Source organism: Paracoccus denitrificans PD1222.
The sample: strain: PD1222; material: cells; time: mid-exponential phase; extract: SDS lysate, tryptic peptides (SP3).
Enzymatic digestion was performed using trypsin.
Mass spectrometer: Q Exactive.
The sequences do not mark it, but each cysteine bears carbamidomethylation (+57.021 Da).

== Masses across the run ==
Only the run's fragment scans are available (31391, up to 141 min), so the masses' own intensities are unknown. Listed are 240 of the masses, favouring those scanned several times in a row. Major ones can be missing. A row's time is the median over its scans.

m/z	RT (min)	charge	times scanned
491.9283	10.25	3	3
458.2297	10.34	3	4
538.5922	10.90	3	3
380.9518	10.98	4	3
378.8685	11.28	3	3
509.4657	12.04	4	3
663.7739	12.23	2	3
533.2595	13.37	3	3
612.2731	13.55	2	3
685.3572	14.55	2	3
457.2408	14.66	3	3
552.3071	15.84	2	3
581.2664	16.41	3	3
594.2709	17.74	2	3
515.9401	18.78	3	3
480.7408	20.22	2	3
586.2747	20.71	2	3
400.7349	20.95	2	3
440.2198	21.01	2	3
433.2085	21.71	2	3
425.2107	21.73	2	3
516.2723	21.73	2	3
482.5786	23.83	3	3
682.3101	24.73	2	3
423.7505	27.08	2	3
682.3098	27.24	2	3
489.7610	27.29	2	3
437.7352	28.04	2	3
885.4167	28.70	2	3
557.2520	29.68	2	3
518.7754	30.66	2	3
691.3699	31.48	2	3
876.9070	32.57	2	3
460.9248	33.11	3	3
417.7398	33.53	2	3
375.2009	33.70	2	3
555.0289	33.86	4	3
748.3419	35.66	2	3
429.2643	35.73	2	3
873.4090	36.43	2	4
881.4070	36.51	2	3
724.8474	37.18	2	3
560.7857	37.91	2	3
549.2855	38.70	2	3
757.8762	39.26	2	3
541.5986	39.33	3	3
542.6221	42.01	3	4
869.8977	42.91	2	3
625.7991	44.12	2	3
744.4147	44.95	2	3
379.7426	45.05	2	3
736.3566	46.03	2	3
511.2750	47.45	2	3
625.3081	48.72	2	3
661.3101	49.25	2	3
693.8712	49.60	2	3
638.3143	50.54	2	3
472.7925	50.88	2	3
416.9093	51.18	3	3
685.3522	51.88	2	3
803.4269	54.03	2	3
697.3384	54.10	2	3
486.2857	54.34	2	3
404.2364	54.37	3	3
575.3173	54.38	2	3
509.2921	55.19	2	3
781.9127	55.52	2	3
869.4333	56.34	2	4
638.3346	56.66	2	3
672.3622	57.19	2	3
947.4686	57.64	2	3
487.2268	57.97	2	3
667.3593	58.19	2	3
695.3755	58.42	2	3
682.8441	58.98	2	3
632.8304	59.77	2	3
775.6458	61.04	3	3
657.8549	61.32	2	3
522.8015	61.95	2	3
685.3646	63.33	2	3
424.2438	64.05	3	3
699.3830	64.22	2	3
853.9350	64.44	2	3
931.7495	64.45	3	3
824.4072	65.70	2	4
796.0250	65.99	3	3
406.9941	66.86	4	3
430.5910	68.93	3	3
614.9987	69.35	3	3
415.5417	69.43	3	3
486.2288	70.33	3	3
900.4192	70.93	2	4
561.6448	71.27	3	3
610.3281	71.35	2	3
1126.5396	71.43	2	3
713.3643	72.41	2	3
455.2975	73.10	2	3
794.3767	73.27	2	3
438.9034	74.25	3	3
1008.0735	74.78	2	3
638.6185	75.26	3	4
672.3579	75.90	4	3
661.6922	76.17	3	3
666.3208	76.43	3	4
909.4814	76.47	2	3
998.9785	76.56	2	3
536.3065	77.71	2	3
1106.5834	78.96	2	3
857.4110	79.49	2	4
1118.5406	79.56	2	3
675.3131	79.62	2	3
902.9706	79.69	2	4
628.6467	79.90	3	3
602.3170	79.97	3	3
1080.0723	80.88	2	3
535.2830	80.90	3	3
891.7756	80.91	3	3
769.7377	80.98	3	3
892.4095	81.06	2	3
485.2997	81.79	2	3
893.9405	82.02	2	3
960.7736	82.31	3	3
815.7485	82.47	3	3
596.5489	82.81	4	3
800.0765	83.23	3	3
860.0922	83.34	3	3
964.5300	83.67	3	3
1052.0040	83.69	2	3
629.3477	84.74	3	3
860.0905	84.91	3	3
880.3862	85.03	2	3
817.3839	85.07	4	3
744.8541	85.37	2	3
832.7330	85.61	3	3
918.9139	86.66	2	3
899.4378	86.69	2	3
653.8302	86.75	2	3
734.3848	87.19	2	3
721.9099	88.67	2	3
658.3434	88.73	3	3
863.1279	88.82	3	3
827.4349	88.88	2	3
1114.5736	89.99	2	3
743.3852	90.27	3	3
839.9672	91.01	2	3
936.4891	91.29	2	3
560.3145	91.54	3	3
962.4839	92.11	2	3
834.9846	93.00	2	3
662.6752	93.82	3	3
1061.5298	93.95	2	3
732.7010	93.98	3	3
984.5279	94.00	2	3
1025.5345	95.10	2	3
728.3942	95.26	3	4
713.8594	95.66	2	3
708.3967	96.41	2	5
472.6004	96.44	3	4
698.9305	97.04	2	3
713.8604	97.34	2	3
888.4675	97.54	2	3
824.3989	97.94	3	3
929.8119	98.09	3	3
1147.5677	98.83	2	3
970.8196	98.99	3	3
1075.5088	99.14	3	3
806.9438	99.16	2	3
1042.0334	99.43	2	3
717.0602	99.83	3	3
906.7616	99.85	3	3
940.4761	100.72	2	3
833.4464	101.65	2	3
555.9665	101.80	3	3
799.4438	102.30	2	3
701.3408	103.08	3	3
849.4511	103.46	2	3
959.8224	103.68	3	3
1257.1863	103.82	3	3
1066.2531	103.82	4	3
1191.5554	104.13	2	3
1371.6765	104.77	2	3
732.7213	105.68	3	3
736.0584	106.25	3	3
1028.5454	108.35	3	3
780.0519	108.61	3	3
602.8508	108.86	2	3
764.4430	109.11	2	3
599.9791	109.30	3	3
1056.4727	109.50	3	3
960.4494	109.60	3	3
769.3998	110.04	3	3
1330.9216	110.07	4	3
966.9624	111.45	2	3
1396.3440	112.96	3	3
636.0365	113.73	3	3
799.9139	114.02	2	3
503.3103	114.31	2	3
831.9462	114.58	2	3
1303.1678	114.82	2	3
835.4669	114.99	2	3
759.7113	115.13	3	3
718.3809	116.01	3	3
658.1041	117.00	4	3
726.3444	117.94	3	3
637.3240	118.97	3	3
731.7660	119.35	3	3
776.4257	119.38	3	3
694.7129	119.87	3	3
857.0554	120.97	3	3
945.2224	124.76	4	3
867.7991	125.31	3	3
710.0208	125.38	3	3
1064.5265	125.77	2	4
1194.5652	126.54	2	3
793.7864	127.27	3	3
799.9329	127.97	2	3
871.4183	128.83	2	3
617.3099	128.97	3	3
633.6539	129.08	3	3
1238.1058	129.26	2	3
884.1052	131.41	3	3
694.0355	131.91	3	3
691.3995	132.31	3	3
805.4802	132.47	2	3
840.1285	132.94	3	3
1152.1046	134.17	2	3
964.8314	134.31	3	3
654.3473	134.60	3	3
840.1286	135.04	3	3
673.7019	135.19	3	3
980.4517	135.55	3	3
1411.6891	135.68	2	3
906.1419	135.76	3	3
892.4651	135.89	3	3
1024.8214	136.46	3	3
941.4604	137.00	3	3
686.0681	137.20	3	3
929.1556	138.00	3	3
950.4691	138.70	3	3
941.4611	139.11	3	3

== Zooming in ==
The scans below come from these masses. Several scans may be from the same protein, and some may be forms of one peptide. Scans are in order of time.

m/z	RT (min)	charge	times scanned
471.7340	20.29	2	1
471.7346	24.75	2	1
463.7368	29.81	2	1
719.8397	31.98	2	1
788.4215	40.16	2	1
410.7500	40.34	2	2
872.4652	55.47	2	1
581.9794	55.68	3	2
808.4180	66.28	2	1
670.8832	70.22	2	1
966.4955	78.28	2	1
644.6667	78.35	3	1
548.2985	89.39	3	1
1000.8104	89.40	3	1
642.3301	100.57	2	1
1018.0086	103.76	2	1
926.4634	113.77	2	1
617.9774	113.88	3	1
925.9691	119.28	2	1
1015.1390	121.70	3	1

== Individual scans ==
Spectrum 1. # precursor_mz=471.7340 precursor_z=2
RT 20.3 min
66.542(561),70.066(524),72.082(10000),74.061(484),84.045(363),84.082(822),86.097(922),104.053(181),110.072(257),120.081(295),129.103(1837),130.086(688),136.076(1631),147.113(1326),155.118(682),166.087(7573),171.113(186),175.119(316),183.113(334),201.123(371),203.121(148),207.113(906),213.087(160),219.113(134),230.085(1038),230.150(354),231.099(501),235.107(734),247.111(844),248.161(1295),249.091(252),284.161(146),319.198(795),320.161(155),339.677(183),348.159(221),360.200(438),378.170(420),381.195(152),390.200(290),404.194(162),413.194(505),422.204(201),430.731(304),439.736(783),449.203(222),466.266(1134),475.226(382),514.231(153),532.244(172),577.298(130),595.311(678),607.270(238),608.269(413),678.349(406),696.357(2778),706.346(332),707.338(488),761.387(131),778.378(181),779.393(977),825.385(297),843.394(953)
Putative peptide: VM[+15.9949]TEFATK, 0.99
From: Small ribosomal subunit protein uS15 (rpsO, A1B5Q0)
Peak assignments: 147.113 (y1), 248.161 (y2), 319.198 (y3), 466.266 (y4), 595.311 (y5), 696.357 (y6), 843.394 (y7), 422.204 (y7++), 247.111 (b2), 348.159 (b3), 129.103 (y1-H2O), 130.086 (y1-NH3), 230.150 (y2-H2O), 577.298 (y5-H2O), 678.349 (y6-H2O), 339.677 (y6-H2O++), 779.393 (y7-CH4SO), 825.385 (y7-H2O), 390.200 (y7-CH4SO++), 413.194 (y7-H2O++), 183.113 (b2-CH4SO), 284.161 (b3-CH4SO), 320.161 (a3), 439.736 (p-CH4SO++), 213.087 (TE-H2O internal), 219.113 (FA internal), 231.099 (TE internal), 249.091 (M[+15.9949]T internal), 378.170 (TEF internal), 449.203 (TEFA internal), 72.082 (immonium V), 74.061 (immonium T), 84.045 (immonium E-H2O), 84.082 (immonium K-NH3), 104.053 (immonium M), 120.081 (immonium F)

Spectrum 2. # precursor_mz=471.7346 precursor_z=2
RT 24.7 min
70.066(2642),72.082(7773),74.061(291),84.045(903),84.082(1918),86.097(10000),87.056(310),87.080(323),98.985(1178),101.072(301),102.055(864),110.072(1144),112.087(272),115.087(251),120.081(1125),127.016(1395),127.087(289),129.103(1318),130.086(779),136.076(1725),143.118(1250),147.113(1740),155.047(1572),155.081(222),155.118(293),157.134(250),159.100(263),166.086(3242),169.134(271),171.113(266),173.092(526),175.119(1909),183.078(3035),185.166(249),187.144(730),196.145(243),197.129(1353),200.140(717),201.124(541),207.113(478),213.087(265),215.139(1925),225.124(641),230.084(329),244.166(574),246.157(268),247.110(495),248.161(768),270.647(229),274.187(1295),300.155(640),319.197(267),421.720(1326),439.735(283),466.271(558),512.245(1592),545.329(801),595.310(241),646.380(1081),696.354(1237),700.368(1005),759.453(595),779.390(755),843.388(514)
Same precursor as scan 1, but 4 min later. Recurring here: that scan's b2, y1, y2, y3, y4, y5, y6 and y7.
Putative peptide: VM[+15.9949]TEFATK, 0.99
From: Small ribosomal subunit protein uS15 (rpsO, A1B5Q0)
Peak assignments: 147.113 (y1), 248.161 (y2), 319.197 (y3), 466.271 (y4), 595.310 (y5), 696.354 (y6), 843.388 (y7), 247.110 (b2), 129.103 (y1-H2O), 130.086 (y1-NH3), 225.124 (y4-NH3++), 779.390 (y7-CH4SO), 439.735 (p-CH4SO++), 72.082 (immonium V), 74.061 (immonium T), 84.045 (immonium E-H2O), 84.082 (immonium K-NH3), 102.055 (immonium E), 120.081 (immonium F)

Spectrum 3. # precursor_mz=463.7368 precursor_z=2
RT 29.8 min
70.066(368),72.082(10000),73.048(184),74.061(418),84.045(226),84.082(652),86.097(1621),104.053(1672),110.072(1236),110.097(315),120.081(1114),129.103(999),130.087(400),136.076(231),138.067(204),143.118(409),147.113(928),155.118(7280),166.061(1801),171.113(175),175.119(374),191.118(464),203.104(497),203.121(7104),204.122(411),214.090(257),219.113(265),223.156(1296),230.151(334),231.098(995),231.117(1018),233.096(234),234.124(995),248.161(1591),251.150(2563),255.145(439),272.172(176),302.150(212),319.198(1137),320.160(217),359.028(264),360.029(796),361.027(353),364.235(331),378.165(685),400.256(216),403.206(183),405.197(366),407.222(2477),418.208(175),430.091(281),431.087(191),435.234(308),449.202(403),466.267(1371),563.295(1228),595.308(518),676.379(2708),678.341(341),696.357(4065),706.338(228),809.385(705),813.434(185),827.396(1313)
Against scan 1, this peptide measures about 15.99 Da lighter. Shared peaks include scan 1's y1, y2, y3, y4, y5 and y6. Moved by the same mass: that scan's b2 to 231.117, y7 to 827.396.
Putative peptide: VMTEFATK, 0.99
From: Small ribosomal subunit protein uS15 (rpsO, A1B5Q0)
Peak assignments: 147.113 (y1), 248.161 (y2), 319.198 (y3), 466.267 (y4), 595.308 (y5), 696.357 (y6), 827.396 (y7), 231.117 (b2), 129.103 (y1-H2O), 130.087 (y1-NH3), 230.151 (y2-H2O), 678.341 (y6-H2O), 809.385 (y7-H2O), 405.197 (y7-H2O++), 203.121 (a2), 191.118 (FA-CO internal), 203.104 (TE-CO internal), 219.113 (FA internal), 231.098 (TE internal), 233.096 (MT internal), 302.150 (FAT-H2O internal), 320.160 (FAT internal), 378.165 (TEF internal), 449.202 (TEFA internal), 72.082 (immonium V), 74.061 (immonium T), 84.045 (immonium E-H2O), 84.082 (immonium K-NH3), 104.053 (immonium M), 120.081 (immonium F)

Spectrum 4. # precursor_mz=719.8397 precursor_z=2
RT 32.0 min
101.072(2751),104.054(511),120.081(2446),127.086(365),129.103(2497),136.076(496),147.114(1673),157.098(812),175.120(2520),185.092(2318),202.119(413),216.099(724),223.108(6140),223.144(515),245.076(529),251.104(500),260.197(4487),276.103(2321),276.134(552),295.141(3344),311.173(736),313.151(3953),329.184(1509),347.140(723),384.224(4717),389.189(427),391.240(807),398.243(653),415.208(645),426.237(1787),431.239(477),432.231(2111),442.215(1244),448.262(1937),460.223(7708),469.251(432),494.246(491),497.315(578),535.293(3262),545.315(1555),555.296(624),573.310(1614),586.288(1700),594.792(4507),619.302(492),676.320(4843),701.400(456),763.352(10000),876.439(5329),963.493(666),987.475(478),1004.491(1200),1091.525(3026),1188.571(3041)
Putative peptide: SYPSQLSGGMQQR, 0.99
From: Quaternary amine transport ATP-binding protein (Pden_0947, A1B0L4)
Peak assignments: 175.120 (y1), 431.239 (y3), 619.302 (y5), 876.439 (y8), 1004.491 (y9), 1091.525 (y10), 1188.571 (y11), 594.792 (y11++), 251.104 (b2), 676.320 (b6), 763.352 (b7), 987.475 (y9-NH3), 494.246 (y9-NH3++), 586.288 (y11-NH3++), 223.108 (a2), 157.098 (PS-CO internal), 185.092 (PS internal), 216.099 (SQ internal), 295.141 (PSQ-H2O internal), 311.173 (SQL-H2O internal), 313.151 (PSQ internal), 329.184 (SQL internal), 426.237 (PSQL internal), 101.072 (immonium Q), 104.054 (immonium M), 136.076 (immonium Y)

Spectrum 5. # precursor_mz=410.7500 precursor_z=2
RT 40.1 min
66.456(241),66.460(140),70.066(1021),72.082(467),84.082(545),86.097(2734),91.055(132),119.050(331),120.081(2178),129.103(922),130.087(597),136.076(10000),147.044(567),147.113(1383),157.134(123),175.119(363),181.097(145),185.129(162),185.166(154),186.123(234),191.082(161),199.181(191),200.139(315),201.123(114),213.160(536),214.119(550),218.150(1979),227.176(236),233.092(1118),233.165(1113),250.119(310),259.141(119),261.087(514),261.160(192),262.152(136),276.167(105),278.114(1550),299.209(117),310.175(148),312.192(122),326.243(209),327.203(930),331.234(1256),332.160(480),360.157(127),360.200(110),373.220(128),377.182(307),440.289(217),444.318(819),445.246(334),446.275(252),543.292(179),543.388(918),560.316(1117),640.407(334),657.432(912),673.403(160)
Putative peptide: YNVLIAK, 0.99
From: Small ribosomal subunit protein uS15 (rpsO, A1B5Q0)
Peak assignments: 147.113 (y1), 218.150 (y2), 331.234 (y3), 444.318 (y4), 543.388 (y5), 657.432 (y6), 278.114 (b2), 377.182 (b3), 129.103 (y1-H2O), 130.087 (y1-NH3), 200.139 (y2-H2O), 201.123 (y2-NH3), 640.407 (y6-NH3), 261.087 (b2-NH3), 360.157 (b3-NH3), 250.119 (a2), 157.134 (IA-CO internal), 185.129 (IA internal), 185.166 (VL-CO internal), 186.123 (NV-CO internal), 199.181 (LI-CO internal), 213.160 (VL internal), 214.119 (NV internal), 227.176 (LI internal), 326.243 (VLI internal), 327.203 (NVL internal), 440.289 (NVLI internal), 72.082 (immonium V), 84.082 (immonium K-NH3), 86.097 (immonium L/I), 136.076 (immonium Y)

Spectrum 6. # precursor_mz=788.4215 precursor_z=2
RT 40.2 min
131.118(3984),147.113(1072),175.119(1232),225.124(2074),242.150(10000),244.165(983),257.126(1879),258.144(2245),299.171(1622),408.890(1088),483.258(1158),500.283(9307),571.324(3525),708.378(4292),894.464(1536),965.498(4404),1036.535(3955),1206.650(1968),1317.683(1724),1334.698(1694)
Putative peptide: LQQGLAAWHAPQQK, 0.99
From: Probable sugar-binding periplasmic protein (Pden_2472, A1B4W5)
Peak assignments: 147.113 (y1), 500.283 (y4), 571.324 (y5), 708.378 (y6), 894.464 (y7), 965.498 (y8), 483.258 (y8++), 1036.535 (y9), 1206.650 (y11), 1334.698 (y12), 242.150 (b2), 258.144 (y2-NH3), 1317.683 (y12-NH3), 225.124 (b2-NH3), 257.126 (QQ internal), 299.171 (QGL internal)

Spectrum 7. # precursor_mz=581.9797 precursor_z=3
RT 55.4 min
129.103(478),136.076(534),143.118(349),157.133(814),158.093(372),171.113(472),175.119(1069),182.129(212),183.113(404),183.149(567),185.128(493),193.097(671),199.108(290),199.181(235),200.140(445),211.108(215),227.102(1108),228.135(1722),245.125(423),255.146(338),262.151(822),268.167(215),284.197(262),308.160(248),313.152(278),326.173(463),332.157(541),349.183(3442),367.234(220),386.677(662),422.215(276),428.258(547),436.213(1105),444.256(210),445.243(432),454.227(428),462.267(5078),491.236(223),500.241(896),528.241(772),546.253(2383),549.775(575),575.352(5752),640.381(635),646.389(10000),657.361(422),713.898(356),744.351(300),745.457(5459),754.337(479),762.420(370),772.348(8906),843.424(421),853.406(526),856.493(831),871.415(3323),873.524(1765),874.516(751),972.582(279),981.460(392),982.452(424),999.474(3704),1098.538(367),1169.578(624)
Putative peptide: KGDTGSPEVQVAILSSR, 0.99
From: Small ribosomal subunit protein uS15 (rpsO, A1B5Q0)
Peak assignments: 175.119 (y1), 262.151 (y2), 349.183 (y3), 462.267 (y4), 575.352 (y5), 646.389 (y6), 745.457 (y7), 873.524 (y8), 972.582 (y9), 546.253 (b6), 772.348 (b8), 386.677 (b8++), 871.415 (b9), 436.213 (b9++), 999.474 (b10), 500.241 (b10++), 1098.538 (b11), 549.775 (b11++), 1169.578 (b12), 158.093 (y1-NH3), 245.125 (y2-NH3), 332.157 (y3-NH3), 444.256 (y4-H2O), 445.243 (y4-NH3), 856.493 (y8-NH3), 428.258 (y8-H2O++), 528.241 (b6-H2O), 313.152 (b7-H2O++), 754.337 (b8-H2O), 853.406 (b9-H2O), 981.460 (b10-H2O), 982.452 (b10-NH3), 491.236 (b10-H2O++), 744.351 (a8), 843.424 (a9), 143.118 (VA-CO internal), 157.133 (AI-CO internal), 171.113 (VA internal), 185.128 (AI internal), 199.108 (PE-CO internal), 200.140 (VQ-CO internal), 227.102 (PE internal), 228.135 (VQ internal), 284.197 (VAI internal), 308.160 (PEV-H2O internal), 326.173 (PEV internal), 454.227 (PEVQ internal)

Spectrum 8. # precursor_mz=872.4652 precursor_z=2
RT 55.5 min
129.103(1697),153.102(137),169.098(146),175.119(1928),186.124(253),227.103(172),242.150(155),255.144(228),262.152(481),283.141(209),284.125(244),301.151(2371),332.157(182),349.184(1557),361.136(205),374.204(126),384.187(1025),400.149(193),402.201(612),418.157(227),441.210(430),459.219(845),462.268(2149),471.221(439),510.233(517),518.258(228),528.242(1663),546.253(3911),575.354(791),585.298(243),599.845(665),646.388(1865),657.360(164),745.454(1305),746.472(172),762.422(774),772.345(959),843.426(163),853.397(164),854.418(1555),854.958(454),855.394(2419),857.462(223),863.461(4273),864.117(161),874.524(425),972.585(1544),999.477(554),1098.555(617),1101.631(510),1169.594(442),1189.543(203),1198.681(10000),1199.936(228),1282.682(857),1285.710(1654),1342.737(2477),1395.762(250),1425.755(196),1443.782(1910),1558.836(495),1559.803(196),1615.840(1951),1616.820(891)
The same neutral mass as scan 7, in a different charge state and at about the same time. Recurring here: scan 7's y1, y2, y3, y4, y5, y6, y7 and y9.
Putative peptide: KGDTGSPEVQVAILSSR, 0.99
From: Small ribosomal subunit protein uS15 (rpsO, A1B5Q0)
Peak assignments: 175.119 (y1), 262.152 (y2), 349.184 (y3), 462.268 (y4), 575.354 (y5), 646.388 (y6), 745.454 (y7), 972.585 (y9), 1101.631 (y10), 1198.681 (y11), 599.845 (y11++), 1285.710 (y12), 1342.737 (y13), 1443.782 (y14), 1558.836 (y15), 1615.840 (y16), 186.124 (b2), 301.151 (b3), 402.201 (b4), 459.219 (b5), 546.253 (b6), 772.345 (b8), 999.477 (b10), 1098.555 (b11), 1169.594 (b12), 585.298 (b12++), 1282.682 (b13), 1395.762 (b14), 332.157 (y3-NH3), 1425.755 (y14-H2O), 169.098 (b2-NH3), 283.141 (b3-H2O), 284.125 (b3-NH3), 384.187 (b4-H2O), 441.210 (b5-H2O), 528.242 (b6-H2O), 853.397 (b9-H2O), 374.204 (a4), 518.258 (a6), 863.461 (p-H2O++), 227.103 (PE internal), 361.136 (DTGS internal)

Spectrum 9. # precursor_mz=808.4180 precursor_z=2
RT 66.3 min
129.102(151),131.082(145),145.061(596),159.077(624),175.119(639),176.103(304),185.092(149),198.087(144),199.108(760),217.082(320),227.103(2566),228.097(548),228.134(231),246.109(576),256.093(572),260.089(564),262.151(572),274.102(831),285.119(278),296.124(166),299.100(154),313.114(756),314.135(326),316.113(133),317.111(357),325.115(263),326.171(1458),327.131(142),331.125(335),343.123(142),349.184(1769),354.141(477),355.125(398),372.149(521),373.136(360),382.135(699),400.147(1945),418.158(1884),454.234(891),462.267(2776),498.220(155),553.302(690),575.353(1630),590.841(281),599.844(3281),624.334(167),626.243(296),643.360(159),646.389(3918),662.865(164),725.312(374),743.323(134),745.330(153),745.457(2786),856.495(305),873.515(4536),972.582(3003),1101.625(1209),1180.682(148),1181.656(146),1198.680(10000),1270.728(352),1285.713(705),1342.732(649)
Compared with scan 8, the neutral mass is about 128.09 Da lighter. Shared peaks include that scan's y6, y7, y9, y10, y11, y11++, y12 and y13. Moved by the same mass: scan 8's b4 to 274.102 (b3 here), b5 to 331.125 (b4 here), b6 to 418.158 (b5 here).
Putative peptide: GDTGSPEVQVAILSSR, 0.99
From: Small ribosomal subunit protein uS15 (rpsO, A1B5Q0)
Peak assignments: 175.119 (y1), 262.151 (y2), 349.184 (y3), 462.267 (y4), 575.353 (y5), 646.389 (y6), 745.457 (y7), 873.515 (y8), 972.582 (y9), 1101.625 (y10), 1198.680 (y11), 599.844 (y11++), 1285.713 (y12), 643.360 (y12++), 1342.732 (y13), 274.102 (b3), 331.125 (b4), 418.158 (b5), 743.323 (b8), 856.495 (y8-NH3), 1181.656 (y11-NH3), 590.841 (y11-H2O++), 662.865 (y13-H2O++), 256.093 (b3-H2O), 313.114 (b4-H2O), 400.147 (b5-H2O), 626.243 (b7-H2O), 725.312 (b8-H2O), 145.061 (a2), 246.109 (a3), 131.082 (TG-CO internal), 159.077 (TG internal), 185.092 (SP internal), 199.108 (PE-CO internal), 217.082 (DT internal), 227.103 (PE internal), 228.134 (VQ internal), 296.124 (SPE-H2O internal), 314.135 (SPE internal), 326.171 (PEV internal), 553.302 (PEVQV internal), 624.334 (PEVQVA internal)

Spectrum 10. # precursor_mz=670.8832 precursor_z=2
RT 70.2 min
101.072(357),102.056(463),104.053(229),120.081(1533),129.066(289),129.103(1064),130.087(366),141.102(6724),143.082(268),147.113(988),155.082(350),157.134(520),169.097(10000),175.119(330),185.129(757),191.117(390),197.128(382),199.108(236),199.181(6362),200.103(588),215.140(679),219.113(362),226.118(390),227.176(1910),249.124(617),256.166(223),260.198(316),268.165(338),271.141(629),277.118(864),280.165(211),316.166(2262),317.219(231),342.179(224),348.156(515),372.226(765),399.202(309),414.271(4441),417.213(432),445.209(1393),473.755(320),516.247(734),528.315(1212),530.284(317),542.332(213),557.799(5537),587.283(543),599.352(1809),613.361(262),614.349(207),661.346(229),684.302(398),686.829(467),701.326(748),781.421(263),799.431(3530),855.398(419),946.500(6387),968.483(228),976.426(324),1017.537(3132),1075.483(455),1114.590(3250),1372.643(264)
Putative peptide: IIPAFEAANPGIK, 0.99
From: Probable sugar-binding periplasmic protein (Pden_2472, A1B4W5)
Peak assignments: 147.113 (y1), 260.198 (y2), 317.219 (y3), 414.271 (y4), 528.315 (y5), 599.352 (y6), 799.431 (y8), 946.500 (y9), 473.755 (y9++), 1017.537 (y10), 1114.590 (y11), 557.799 (y11++), 227.176 (b2), 542.332 (b5), 129.103 (y1-H2O), 130.087 (y1-NH3), 781.421 (y8-H2O), 199.181 (a2), 141.102 (PA-CO internal), 143.082 (AA internal), 155.082 (PG internal), 169.097 (PA internal), 191.117 (AF-CO internal), 219.113 (AF internal), 249.124 (FE-CO internal), 268.165 (PGI internal), 277.118 (FE internal), 316.166 (PAF internal), 348.156 (AFE internal), 445.209 (PAFE internal), 516.247 (PAFEA internal), 587.283 (PAFEAA internal), 102.056 (immonium E), 120.081 (immonium F)

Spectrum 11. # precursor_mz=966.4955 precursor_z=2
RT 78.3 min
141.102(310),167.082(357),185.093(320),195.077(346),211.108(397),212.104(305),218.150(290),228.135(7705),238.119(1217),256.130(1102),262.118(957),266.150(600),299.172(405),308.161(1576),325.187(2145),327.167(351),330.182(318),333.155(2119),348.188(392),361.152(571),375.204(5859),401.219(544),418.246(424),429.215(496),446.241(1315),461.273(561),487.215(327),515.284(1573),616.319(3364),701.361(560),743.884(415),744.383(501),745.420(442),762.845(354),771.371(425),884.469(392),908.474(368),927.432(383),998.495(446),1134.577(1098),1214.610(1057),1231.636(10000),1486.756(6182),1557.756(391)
Putative peptide: INFAPSAPPEYNAVLNSK, 0.99
From: Probable sugar-binding periplasmic protein (Pden_2472, A1B4W5)
Peak assignments: 348.188 (y3), 461.273 (y4), 745.420 (y7), 908.474 (y8), 1134.577 (y10), 1231.636 (y11), 616.319 (y11++), 1486.756 (y14), 743.884 (y14++), 228.135 (b2), 375.204 (b3), 446.241 (b4), 701.361 (b7), 330.182 (y3-H2O), 1214.610 (y11-NH3), 211.108 (b2-NH3), 429.215 (b4-NH3), 418.246 (a4), 167.082 (PS-H2O internal), 185.093 (PS internal), 238.119 (APS-H2O internal), 256.130 (APS internal), 262.118 (NF internal), 266.150 (APP internal), 327.167 (APSA internal), 333.155 (NFA internal), 744.383 (y14++ isotope)

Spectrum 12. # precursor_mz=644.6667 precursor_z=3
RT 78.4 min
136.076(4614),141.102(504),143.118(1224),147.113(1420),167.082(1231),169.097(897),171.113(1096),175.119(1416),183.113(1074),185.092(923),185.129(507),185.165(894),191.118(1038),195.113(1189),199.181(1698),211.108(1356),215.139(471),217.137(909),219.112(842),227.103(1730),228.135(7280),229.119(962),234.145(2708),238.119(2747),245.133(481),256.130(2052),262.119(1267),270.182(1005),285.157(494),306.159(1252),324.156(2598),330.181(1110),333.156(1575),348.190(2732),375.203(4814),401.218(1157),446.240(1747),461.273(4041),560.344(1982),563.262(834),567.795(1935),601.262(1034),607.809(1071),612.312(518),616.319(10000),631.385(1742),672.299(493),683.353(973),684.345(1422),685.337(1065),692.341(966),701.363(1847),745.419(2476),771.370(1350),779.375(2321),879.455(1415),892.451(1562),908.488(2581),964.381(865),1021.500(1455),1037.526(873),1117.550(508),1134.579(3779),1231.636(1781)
Same neutral mass as scan 11, in a different charge state and at about the same time. Recurring here: scan 11's b7, y3, y4, y7, y8, y10, y11 and y11++.
Putative peptide: INFAPSAPPEYNAVLNSK, 0.99
From: Probable sugar-binding periplasmic protein (Pden_2472, A1B4W5)
Peak assignments: 147.113 (y1), 234.145 (y2), 348.190 (y3), 461.273 (y4), 560.344 (y5), 631.385 (y6), 745.419 (y7), 908.488 (y8), 1037.526 (y9), 1134.579 (y10), 567.795 (y10++), 1231.636 (y11), 616.319 (y11++), 228.135 (b2), 375.203 (b3), 446.240 (b4), 701.363 (b7), 330.181 (y3-H2O), 1117.550 (y10-NH3), 607.809 (y11-NH3++), 211.108 (b2-NH3), 612.312 (b6-H2O), 683.353 (b7-H2O), 684.345 (b7-NH3), 141.102 (AP-CO internal), 143.118 (AV-CO internal), 167.082 (PS-H2O internal), 169.097 (AP internal), 171.113 (AV internal), 185.092 (PS internal), 191.118 (FA-CO internal), 195.113 (PP internal), 219.112 (FA internal), 227.103 (PE internal), 238.119 (APS-H2O internal), 256.130 (APS internal), 262.119 (NF internal), 285.157 (NAV internal), 324.156 (PPE internal), 333.156 (NFA internal), 601.262 (PPEYN internal), 672.299 (PPEYNA internal), 136.076 (immonium Y)

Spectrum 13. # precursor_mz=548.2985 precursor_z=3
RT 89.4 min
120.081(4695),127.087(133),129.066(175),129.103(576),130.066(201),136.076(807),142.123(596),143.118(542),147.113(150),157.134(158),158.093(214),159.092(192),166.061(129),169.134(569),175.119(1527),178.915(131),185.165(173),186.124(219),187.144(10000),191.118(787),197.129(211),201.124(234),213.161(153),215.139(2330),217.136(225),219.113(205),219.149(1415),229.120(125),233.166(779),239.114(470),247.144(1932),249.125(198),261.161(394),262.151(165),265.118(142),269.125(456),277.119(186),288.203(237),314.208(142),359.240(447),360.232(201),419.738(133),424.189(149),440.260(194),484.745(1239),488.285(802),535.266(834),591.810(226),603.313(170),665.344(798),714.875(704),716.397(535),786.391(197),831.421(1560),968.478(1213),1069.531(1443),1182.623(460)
Putative peptide: TIVFITHDLDEALR, 0.99
From: Quaternary amine transport ATP-binding protein (Pden_0947, A1B0L4)
Peak assignments: 175.119 (y1), 288.203 (y2), 359.240 (y3), 488.285 (y4), 603.313 (y5), 716.397 (y6), 831.421 (y7), 968.478 (y8), 484.745 (y8++), 1069.531 (y9), 535.266 (y9++), 1182.623 (y10), 591.810 (y10++), 665.344 (y11++), 714.875 (y12++), 215.139 (b2), 314.208 (b3), 158.093 (y1-NH3), 197.129 (b2-H2O), 187.144 (a2), 185.165 (IV-CO internal), 201.124 (DL-CO internal), 213.161 (IV internal), 219.149 (VF-CO internal), 229.120 (DL internal), 233.166 (FI-CO internal), 239.114 (TH internal), 247.144 (VF internal), 261.161 (FI internal), 360.232 (IVF internal), 120.081 (immonium F)

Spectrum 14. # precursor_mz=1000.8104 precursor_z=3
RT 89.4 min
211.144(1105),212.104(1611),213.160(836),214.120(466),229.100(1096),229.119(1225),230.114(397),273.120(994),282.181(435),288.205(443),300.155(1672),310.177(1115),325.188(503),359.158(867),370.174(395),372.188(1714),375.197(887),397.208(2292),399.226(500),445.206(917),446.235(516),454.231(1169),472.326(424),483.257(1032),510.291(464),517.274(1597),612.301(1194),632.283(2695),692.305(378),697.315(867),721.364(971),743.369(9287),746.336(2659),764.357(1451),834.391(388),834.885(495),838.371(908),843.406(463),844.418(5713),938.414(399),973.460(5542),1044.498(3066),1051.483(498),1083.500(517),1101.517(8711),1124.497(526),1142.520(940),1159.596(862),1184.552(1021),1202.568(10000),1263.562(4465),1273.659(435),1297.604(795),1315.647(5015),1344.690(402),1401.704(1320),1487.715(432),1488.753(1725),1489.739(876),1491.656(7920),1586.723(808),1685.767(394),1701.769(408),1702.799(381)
Putative peptide: GTPNLENETWTASANVITGAETPEAAAER, 0.99
From: Probable sugar-binding periplasmic protein (Pden_2472, A1B4W5)
Peak assignments: 375.197 (y3), 446.235 (y4), 517.274 (y5), 743.369 (y7), 372.188 (y7++), 844.418 (y8), 973.460 (y9), 1044.498 (y10), 1101.517 (y11), 1202.568 (y12), 1315.647 (y13), 370.174 (b4), 483.257 (b5), 612.301 (b6), 1142.520 (b10), 1586.723 (b15), 1685.767 (b16), 1083.500 (y11-H2O), 1184.552 (y12-H2O), 938.414 (b9-H2O), 1124.497 (b10-H2O), 212.104 (PN internal), 213.160 (VI internal), 214.120 (NV internal), 230.114 (ASA internal), 273.120 (SAN internal), 325.188 (PNL internal), 359.158 (TGAE internal), 454.231 (PNLE internal), 697.315 (PNLENE internal)

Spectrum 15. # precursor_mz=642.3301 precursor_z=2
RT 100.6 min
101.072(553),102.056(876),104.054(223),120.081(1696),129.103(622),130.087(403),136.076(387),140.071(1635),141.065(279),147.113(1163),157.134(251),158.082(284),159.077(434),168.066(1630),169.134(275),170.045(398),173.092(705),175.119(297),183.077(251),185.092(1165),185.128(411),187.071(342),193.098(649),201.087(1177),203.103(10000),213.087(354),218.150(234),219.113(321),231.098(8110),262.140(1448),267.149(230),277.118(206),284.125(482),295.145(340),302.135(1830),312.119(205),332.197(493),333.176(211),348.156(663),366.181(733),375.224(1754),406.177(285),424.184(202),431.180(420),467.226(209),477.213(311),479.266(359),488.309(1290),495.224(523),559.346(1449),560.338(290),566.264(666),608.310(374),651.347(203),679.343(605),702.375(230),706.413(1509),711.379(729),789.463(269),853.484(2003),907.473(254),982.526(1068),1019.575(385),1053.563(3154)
Putative peptide: TEAEFFALLDK, 0.99
From: Probable sugar-binding periplasmic protein (Pden_2472, A1B4W5)
Peak assignments: 147.113 (y1), 262.140 (y2), 375.224 (y3), 488.309 (y4), 559.346 (y5), 706.413 (y6), 853.484 (y7), 982.526 (y8), 1053.563 (y9), 231.098 (b2), 302.135 (b3), 431.180 (b4), 129.103 (y1-H2O), 130.087 (y1-NH3), 213.087 (b2-H2O), 284.125 (b3-H2O), 203.103 (a2), 157.134 (AL-CO internal), 173.092 (EA-CO internal), 183.077 (EA-H2O internal), 185.128 (AL internal), 201.087 (EA internal), 219.113 (FA internal), 267.149 (FF-CO internal), 277.118 (EF internal), 295.145 (FF internal), 332.197 (FAL internal), 348.156 (AEF internal), 366.181 (FFA internal), 406.177 (EFF-H2O internal), 424.184 (EFF internal), 479.266 (FFAL internal), 495.224 (AEFF internal), 102.056 (immonium E), 120.081 (immonium F)

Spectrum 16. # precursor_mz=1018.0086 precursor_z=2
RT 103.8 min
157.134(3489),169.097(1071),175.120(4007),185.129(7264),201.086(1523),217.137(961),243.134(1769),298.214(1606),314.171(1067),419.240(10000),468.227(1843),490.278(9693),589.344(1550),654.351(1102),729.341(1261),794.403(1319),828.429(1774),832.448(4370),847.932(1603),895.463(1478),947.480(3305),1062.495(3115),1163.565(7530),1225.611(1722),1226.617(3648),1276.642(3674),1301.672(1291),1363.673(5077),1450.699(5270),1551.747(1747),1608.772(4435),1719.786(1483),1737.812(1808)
Putative peptide: ALIEGTSSLTDDGWVAPFR, 0.99
From: Probable sugar-binding periplasmic protein (Pden_2472, A1B4W5)
Peak assignments: 175.120 (y1), 419.240 (y3), 490.278 (y4), 589.344 (y5), 832.448 (y7), 947.480 (y8), 1062.495 (y9), 1276.642 (y11), 1363.673 (y12), 1450.699 (y13), 1551.747 (y14), 1608.772 (y15), 1737.812 (y16), 185.129 (b2), 298.214 (b3), 1719.786 (y16-H2O), 654.351 (b7-H2O), 157.134 (a2), 169.097 (AP internal), 243.134 (IE internal)

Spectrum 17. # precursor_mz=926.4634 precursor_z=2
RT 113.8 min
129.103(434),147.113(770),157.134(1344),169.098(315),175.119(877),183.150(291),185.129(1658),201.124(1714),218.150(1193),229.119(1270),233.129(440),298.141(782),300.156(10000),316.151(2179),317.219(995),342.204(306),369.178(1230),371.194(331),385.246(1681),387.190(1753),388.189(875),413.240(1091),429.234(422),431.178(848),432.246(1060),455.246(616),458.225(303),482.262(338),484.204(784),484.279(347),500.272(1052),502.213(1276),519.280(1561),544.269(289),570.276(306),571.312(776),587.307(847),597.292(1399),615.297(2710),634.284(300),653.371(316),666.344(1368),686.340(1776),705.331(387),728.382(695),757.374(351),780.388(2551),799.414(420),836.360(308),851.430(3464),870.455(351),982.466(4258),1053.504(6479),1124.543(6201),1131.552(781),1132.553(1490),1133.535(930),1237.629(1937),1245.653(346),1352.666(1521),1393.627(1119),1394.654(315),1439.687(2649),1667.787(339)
Putative peptide: LADLSDLAAMANFSDVAK, 0.99
From: Probable sugar-binding periplasmic protein (Pden_2472, A1B4W5)
Peak assignments: 147.113 (y1), 218.150 (y2), 317.219 (y3), 432.246 (y4), 519.280 (y5), 666.344 (y6), 780.388 (y7), 851.430 (y8), 982.466 (y9), 1053.504 (y10), 1124.543 (y11), 1237.629 (y12), 1352.666 (y13), 1439.687 (y14), 1667.787 (y16), 185.129 (b2), 300.156 (b3), 413.240 (b4), 500.272 (b5), 615.297 (b6), 728.382 (b7), 799.414 (b8), 870.455 (b9), 129.103 (y1-H2O), 201.124 (y2-NH3), 482.262 (b5-H2O), 597.292 (b6-H2O), 157.134 (a2), 385.246 (a4), 587.307 (a6), 229.119 (DL internal), 298.141 (DLS-H2O internal), 316.151 (DLS internal), 371.194 (DLAA internal), 387.190 (ADLS internal), 429.234 (LSDL internal), 431.178 (DLSD internal)

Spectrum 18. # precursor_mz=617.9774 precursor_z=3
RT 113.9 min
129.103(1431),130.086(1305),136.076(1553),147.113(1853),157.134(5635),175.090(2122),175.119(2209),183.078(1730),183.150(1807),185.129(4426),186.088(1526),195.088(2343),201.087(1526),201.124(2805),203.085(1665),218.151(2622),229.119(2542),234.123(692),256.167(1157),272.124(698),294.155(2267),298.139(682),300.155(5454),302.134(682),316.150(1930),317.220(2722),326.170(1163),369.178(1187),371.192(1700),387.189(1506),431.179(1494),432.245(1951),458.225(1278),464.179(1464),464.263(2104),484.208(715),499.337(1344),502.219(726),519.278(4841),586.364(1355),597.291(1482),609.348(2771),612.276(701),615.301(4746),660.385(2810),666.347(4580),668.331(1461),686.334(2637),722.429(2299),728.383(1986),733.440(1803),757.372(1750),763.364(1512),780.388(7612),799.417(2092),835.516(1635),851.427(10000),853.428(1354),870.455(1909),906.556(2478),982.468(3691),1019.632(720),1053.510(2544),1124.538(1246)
The same neutral mass as scan 17, at another charge and at about the same time. Recurring here: scan 17's y4, y5, y6, y7, y8, y9, y10 and y11.
Putative peptide: LADLSDLAAMANFSDVAK, 0.98
From: Probable sugar-binding periplasmic protein (Pden_2472, A1B4W5)
Peak assignments: 147.113 (y1), 218.151 (y2), 317.220 (y3), 432.245 (y4), 519.278 (y5), 666.347 (y6), 780.388 (y7), 851.427 (y8), 982.468 (y9), 1053.510 (y10), 1124.538 (y11), 185.129 (b2), 300.155 (b3), 615.301 (b6), 728.383 (b7), 799.417 (b8), 870.455 (b9), 129.103 (y1-H2O), 130.086 (y1-NH3), 201.124 (y2-NH3), 763.364 (y7-NH3), 597.291 (b6-H2O), 157.134 (a2), 175.090 (AM-CO internal), 186.088 (AN internal), 203.085 (AM internal), 229.119 (DL internal), 256.167 (LAA internal), 298.139 (DLS-H2O internal), 302.134 (SDV internal), 316.150 (DLS internal), 371.192 (DLAA internal), 387.189 (ADLS internal), 431.179 (DLSD internal), 464.179 (NFSD internal)

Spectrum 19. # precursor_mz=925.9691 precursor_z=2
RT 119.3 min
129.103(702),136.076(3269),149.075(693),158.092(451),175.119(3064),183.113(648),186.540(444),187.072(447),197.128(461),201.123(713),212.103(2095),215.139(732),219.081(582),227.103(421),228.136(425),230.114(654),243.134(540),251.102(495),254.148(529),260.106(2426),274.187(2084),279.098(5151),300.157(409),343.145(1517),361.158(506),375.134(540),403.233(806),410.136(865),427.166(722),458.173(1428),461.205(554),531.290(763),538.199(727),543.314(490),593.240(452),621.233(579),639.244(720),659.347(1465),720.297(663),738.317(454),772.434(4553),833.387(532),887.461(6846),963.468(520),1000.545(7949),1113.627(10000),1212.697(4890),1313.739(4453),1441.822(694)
Putative peptide: YDMQTVLLDLQQEVR, 0.99
From: Quaternary amine transport ATP-binding protein (Pden_0947, A1B0L4)
Peak assignments: 175.119 (y1), 274.187 (y2), 403.233 (y3), 531.290 (y4), 659.347 (y5), 772.434 (y6), 887.461 (y7), 1000.545 (y8), 1113.627 (y9), 1212.697 (y10), 1313.739 (y11), 1441.822 (y12), 279.098 (b2), 410.136 (b3), 538.199 (b4), 639.244 (b5), 738.317 (b6), 158.092 (y1-NH3), 621.233 (b5-H2O), 720.297 (b6-H2O), 833.387 (b7-H2O), 251.102 (a2), 183.113 (TV-H2O internal), 201.123 (TV internal), 212.103 (QT-H2O internal), 230.114 (QT internal), 260.106 (MQ internal), 375.134 (DMQ internal), 136.076 (immonium Y)

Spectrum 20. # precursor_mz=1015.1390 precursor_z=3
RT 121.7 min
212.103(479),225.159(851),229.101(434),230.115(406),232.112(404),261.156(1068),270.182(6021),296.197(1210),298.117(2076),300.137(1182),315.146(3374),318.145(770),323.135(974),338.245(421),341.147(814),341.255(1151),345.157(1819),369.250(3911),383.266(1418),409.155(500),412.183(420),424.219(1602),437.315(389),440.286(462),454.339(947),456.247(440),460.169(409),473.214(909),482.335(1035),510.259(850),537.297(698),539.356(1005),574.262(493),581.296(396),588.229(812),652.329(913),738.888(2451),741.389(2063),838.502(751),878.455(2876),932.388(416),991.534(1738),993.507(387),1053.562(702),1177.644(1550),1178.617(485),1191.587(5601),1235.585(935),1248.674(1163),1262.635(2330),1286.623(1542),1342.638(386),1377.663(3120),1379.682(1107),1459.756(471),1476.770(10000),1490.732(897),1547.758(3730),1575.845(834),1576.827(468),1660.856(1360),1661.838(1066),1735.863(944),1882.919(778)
Putative peptide: SAWQTDDGAQTFCVPMASVIHGFIYNK, 0.99
From: Probable sugar-binding periplasmic protein (Pden_2472, A1B4W5)
Peak assignments: 261.156 (y2), 424.219 (y3), 537.297 (y4), 741.389 (y6), 878.455 (y7), 991.534 (y8), 1177.644 (y10), 1248.674 (y11), 1476.770 (y13), 738.888 (y13++), 1575.845 (y14), 1735.863 (y15), 1882.919 (y16), 1235.585 (y22++), 345.157 (b3), 473.214 (b4), 574.262 (b5), 932.388 (b9), 1459.756 (y13-NH3), 300.137 (PMA internal), 409.155 (TFC internal), 460.169 (QTDD internal)

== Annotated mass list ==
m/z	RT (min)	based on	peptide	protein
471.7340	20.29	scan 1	VM[+15.9949]TEFATK	rpsO
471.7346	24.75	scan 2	VM[+15.9949]TEFATK	rpsO
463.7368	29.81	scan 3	VMTEFATK	rpsO
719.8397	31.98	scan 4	SYPSQLSGGMQQR	Quaternary amine transport ATP-binding protein (A1B0L4)
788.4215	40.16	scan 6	LQQGLAAWHAPQQK	Probable sugar-binding periplasmic protein (A1B4W5)
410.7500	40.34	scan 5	YNVLIAK	rpsO
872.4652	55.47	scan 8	KGDTGSPEVQVAILSSR	rpsO
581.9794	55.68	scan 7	KGDTGSPEVQVAILSSR	rpsO
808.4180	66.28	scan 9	GDTGSPEVQVAILSSR	rpsO
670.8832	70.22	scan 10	IIPAFEAANPGIK	Probable sugar-binding periplasmic protein (A1B4W5)
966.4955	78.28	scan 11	INFAPSAPPEYNAVLNSK	Probable sugar-binding periplasmic protein (A1B4W5)
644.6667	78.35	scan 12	INFAPSAPPEYNAVLNSK	Probable sugar-binding periplasmic protein (A1B4W5)
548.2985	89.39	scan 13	TIVFITHDLDEALR	Quaternary amine transport ATP-binding protein (A1B0L4)
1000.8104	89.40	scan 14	GTPNLENETWTASANVITGAETPEAAAER	Probable sugar-binding periplasmic protein (A1B4W5)
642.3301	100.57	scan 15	TEAEFFALLDK	Probable sugar-binding periplasmic protein (A1B4W5)
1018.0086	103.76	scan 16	ALIEGTSSLTDDGWVAPFR	Probable sugar-binding periplasmic protein (A1B4W5)
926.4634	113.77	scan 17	LADLSDLAAMANFSDVAK	Probable sugar-binding periplasmic protein (A1B4W5)
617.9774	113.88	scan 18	LADLSDLAAMANFSDVAK	Probable sugar-binding periplasmic protein (A1B4W5)
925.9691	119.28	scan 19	YDMQTVLLDLQQEVR	Quaternary amine transport ATP-binding protein (A1B0L4)
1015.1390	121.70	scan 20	SAWQTDDGAQTFCVPMASVIHGFIYNK	Probable sugar-binding periplasmic protein (A1B4W5)

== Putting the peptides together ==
- Scans 1, 2, 3, 5, 7, 8 and 9: 4 peptides of Small ribosomal subunit protein uS15 (rpsO, A1B5Q0). These scans cover residues 11-35 and 78-84 of its 89 residues.
- Scans 4, 13 and 19: 3 peptides of Quaternary amine transport ATP-binding protein (Pden_0947, A1B0L4). These scans cover residues 162-174, 203-217 and 219-232 of its 348 residues.
- Scans 6, 10, 11, 12, 14, 15, 16, 17, 18 and 20: 8 peptides of Probable sugar-binding periplasmic protein (Pden_2472, A1B4W5). These scans cover residues 43-73, 100-144, 157-167, 208-226 and 377-419 of its 419 residues.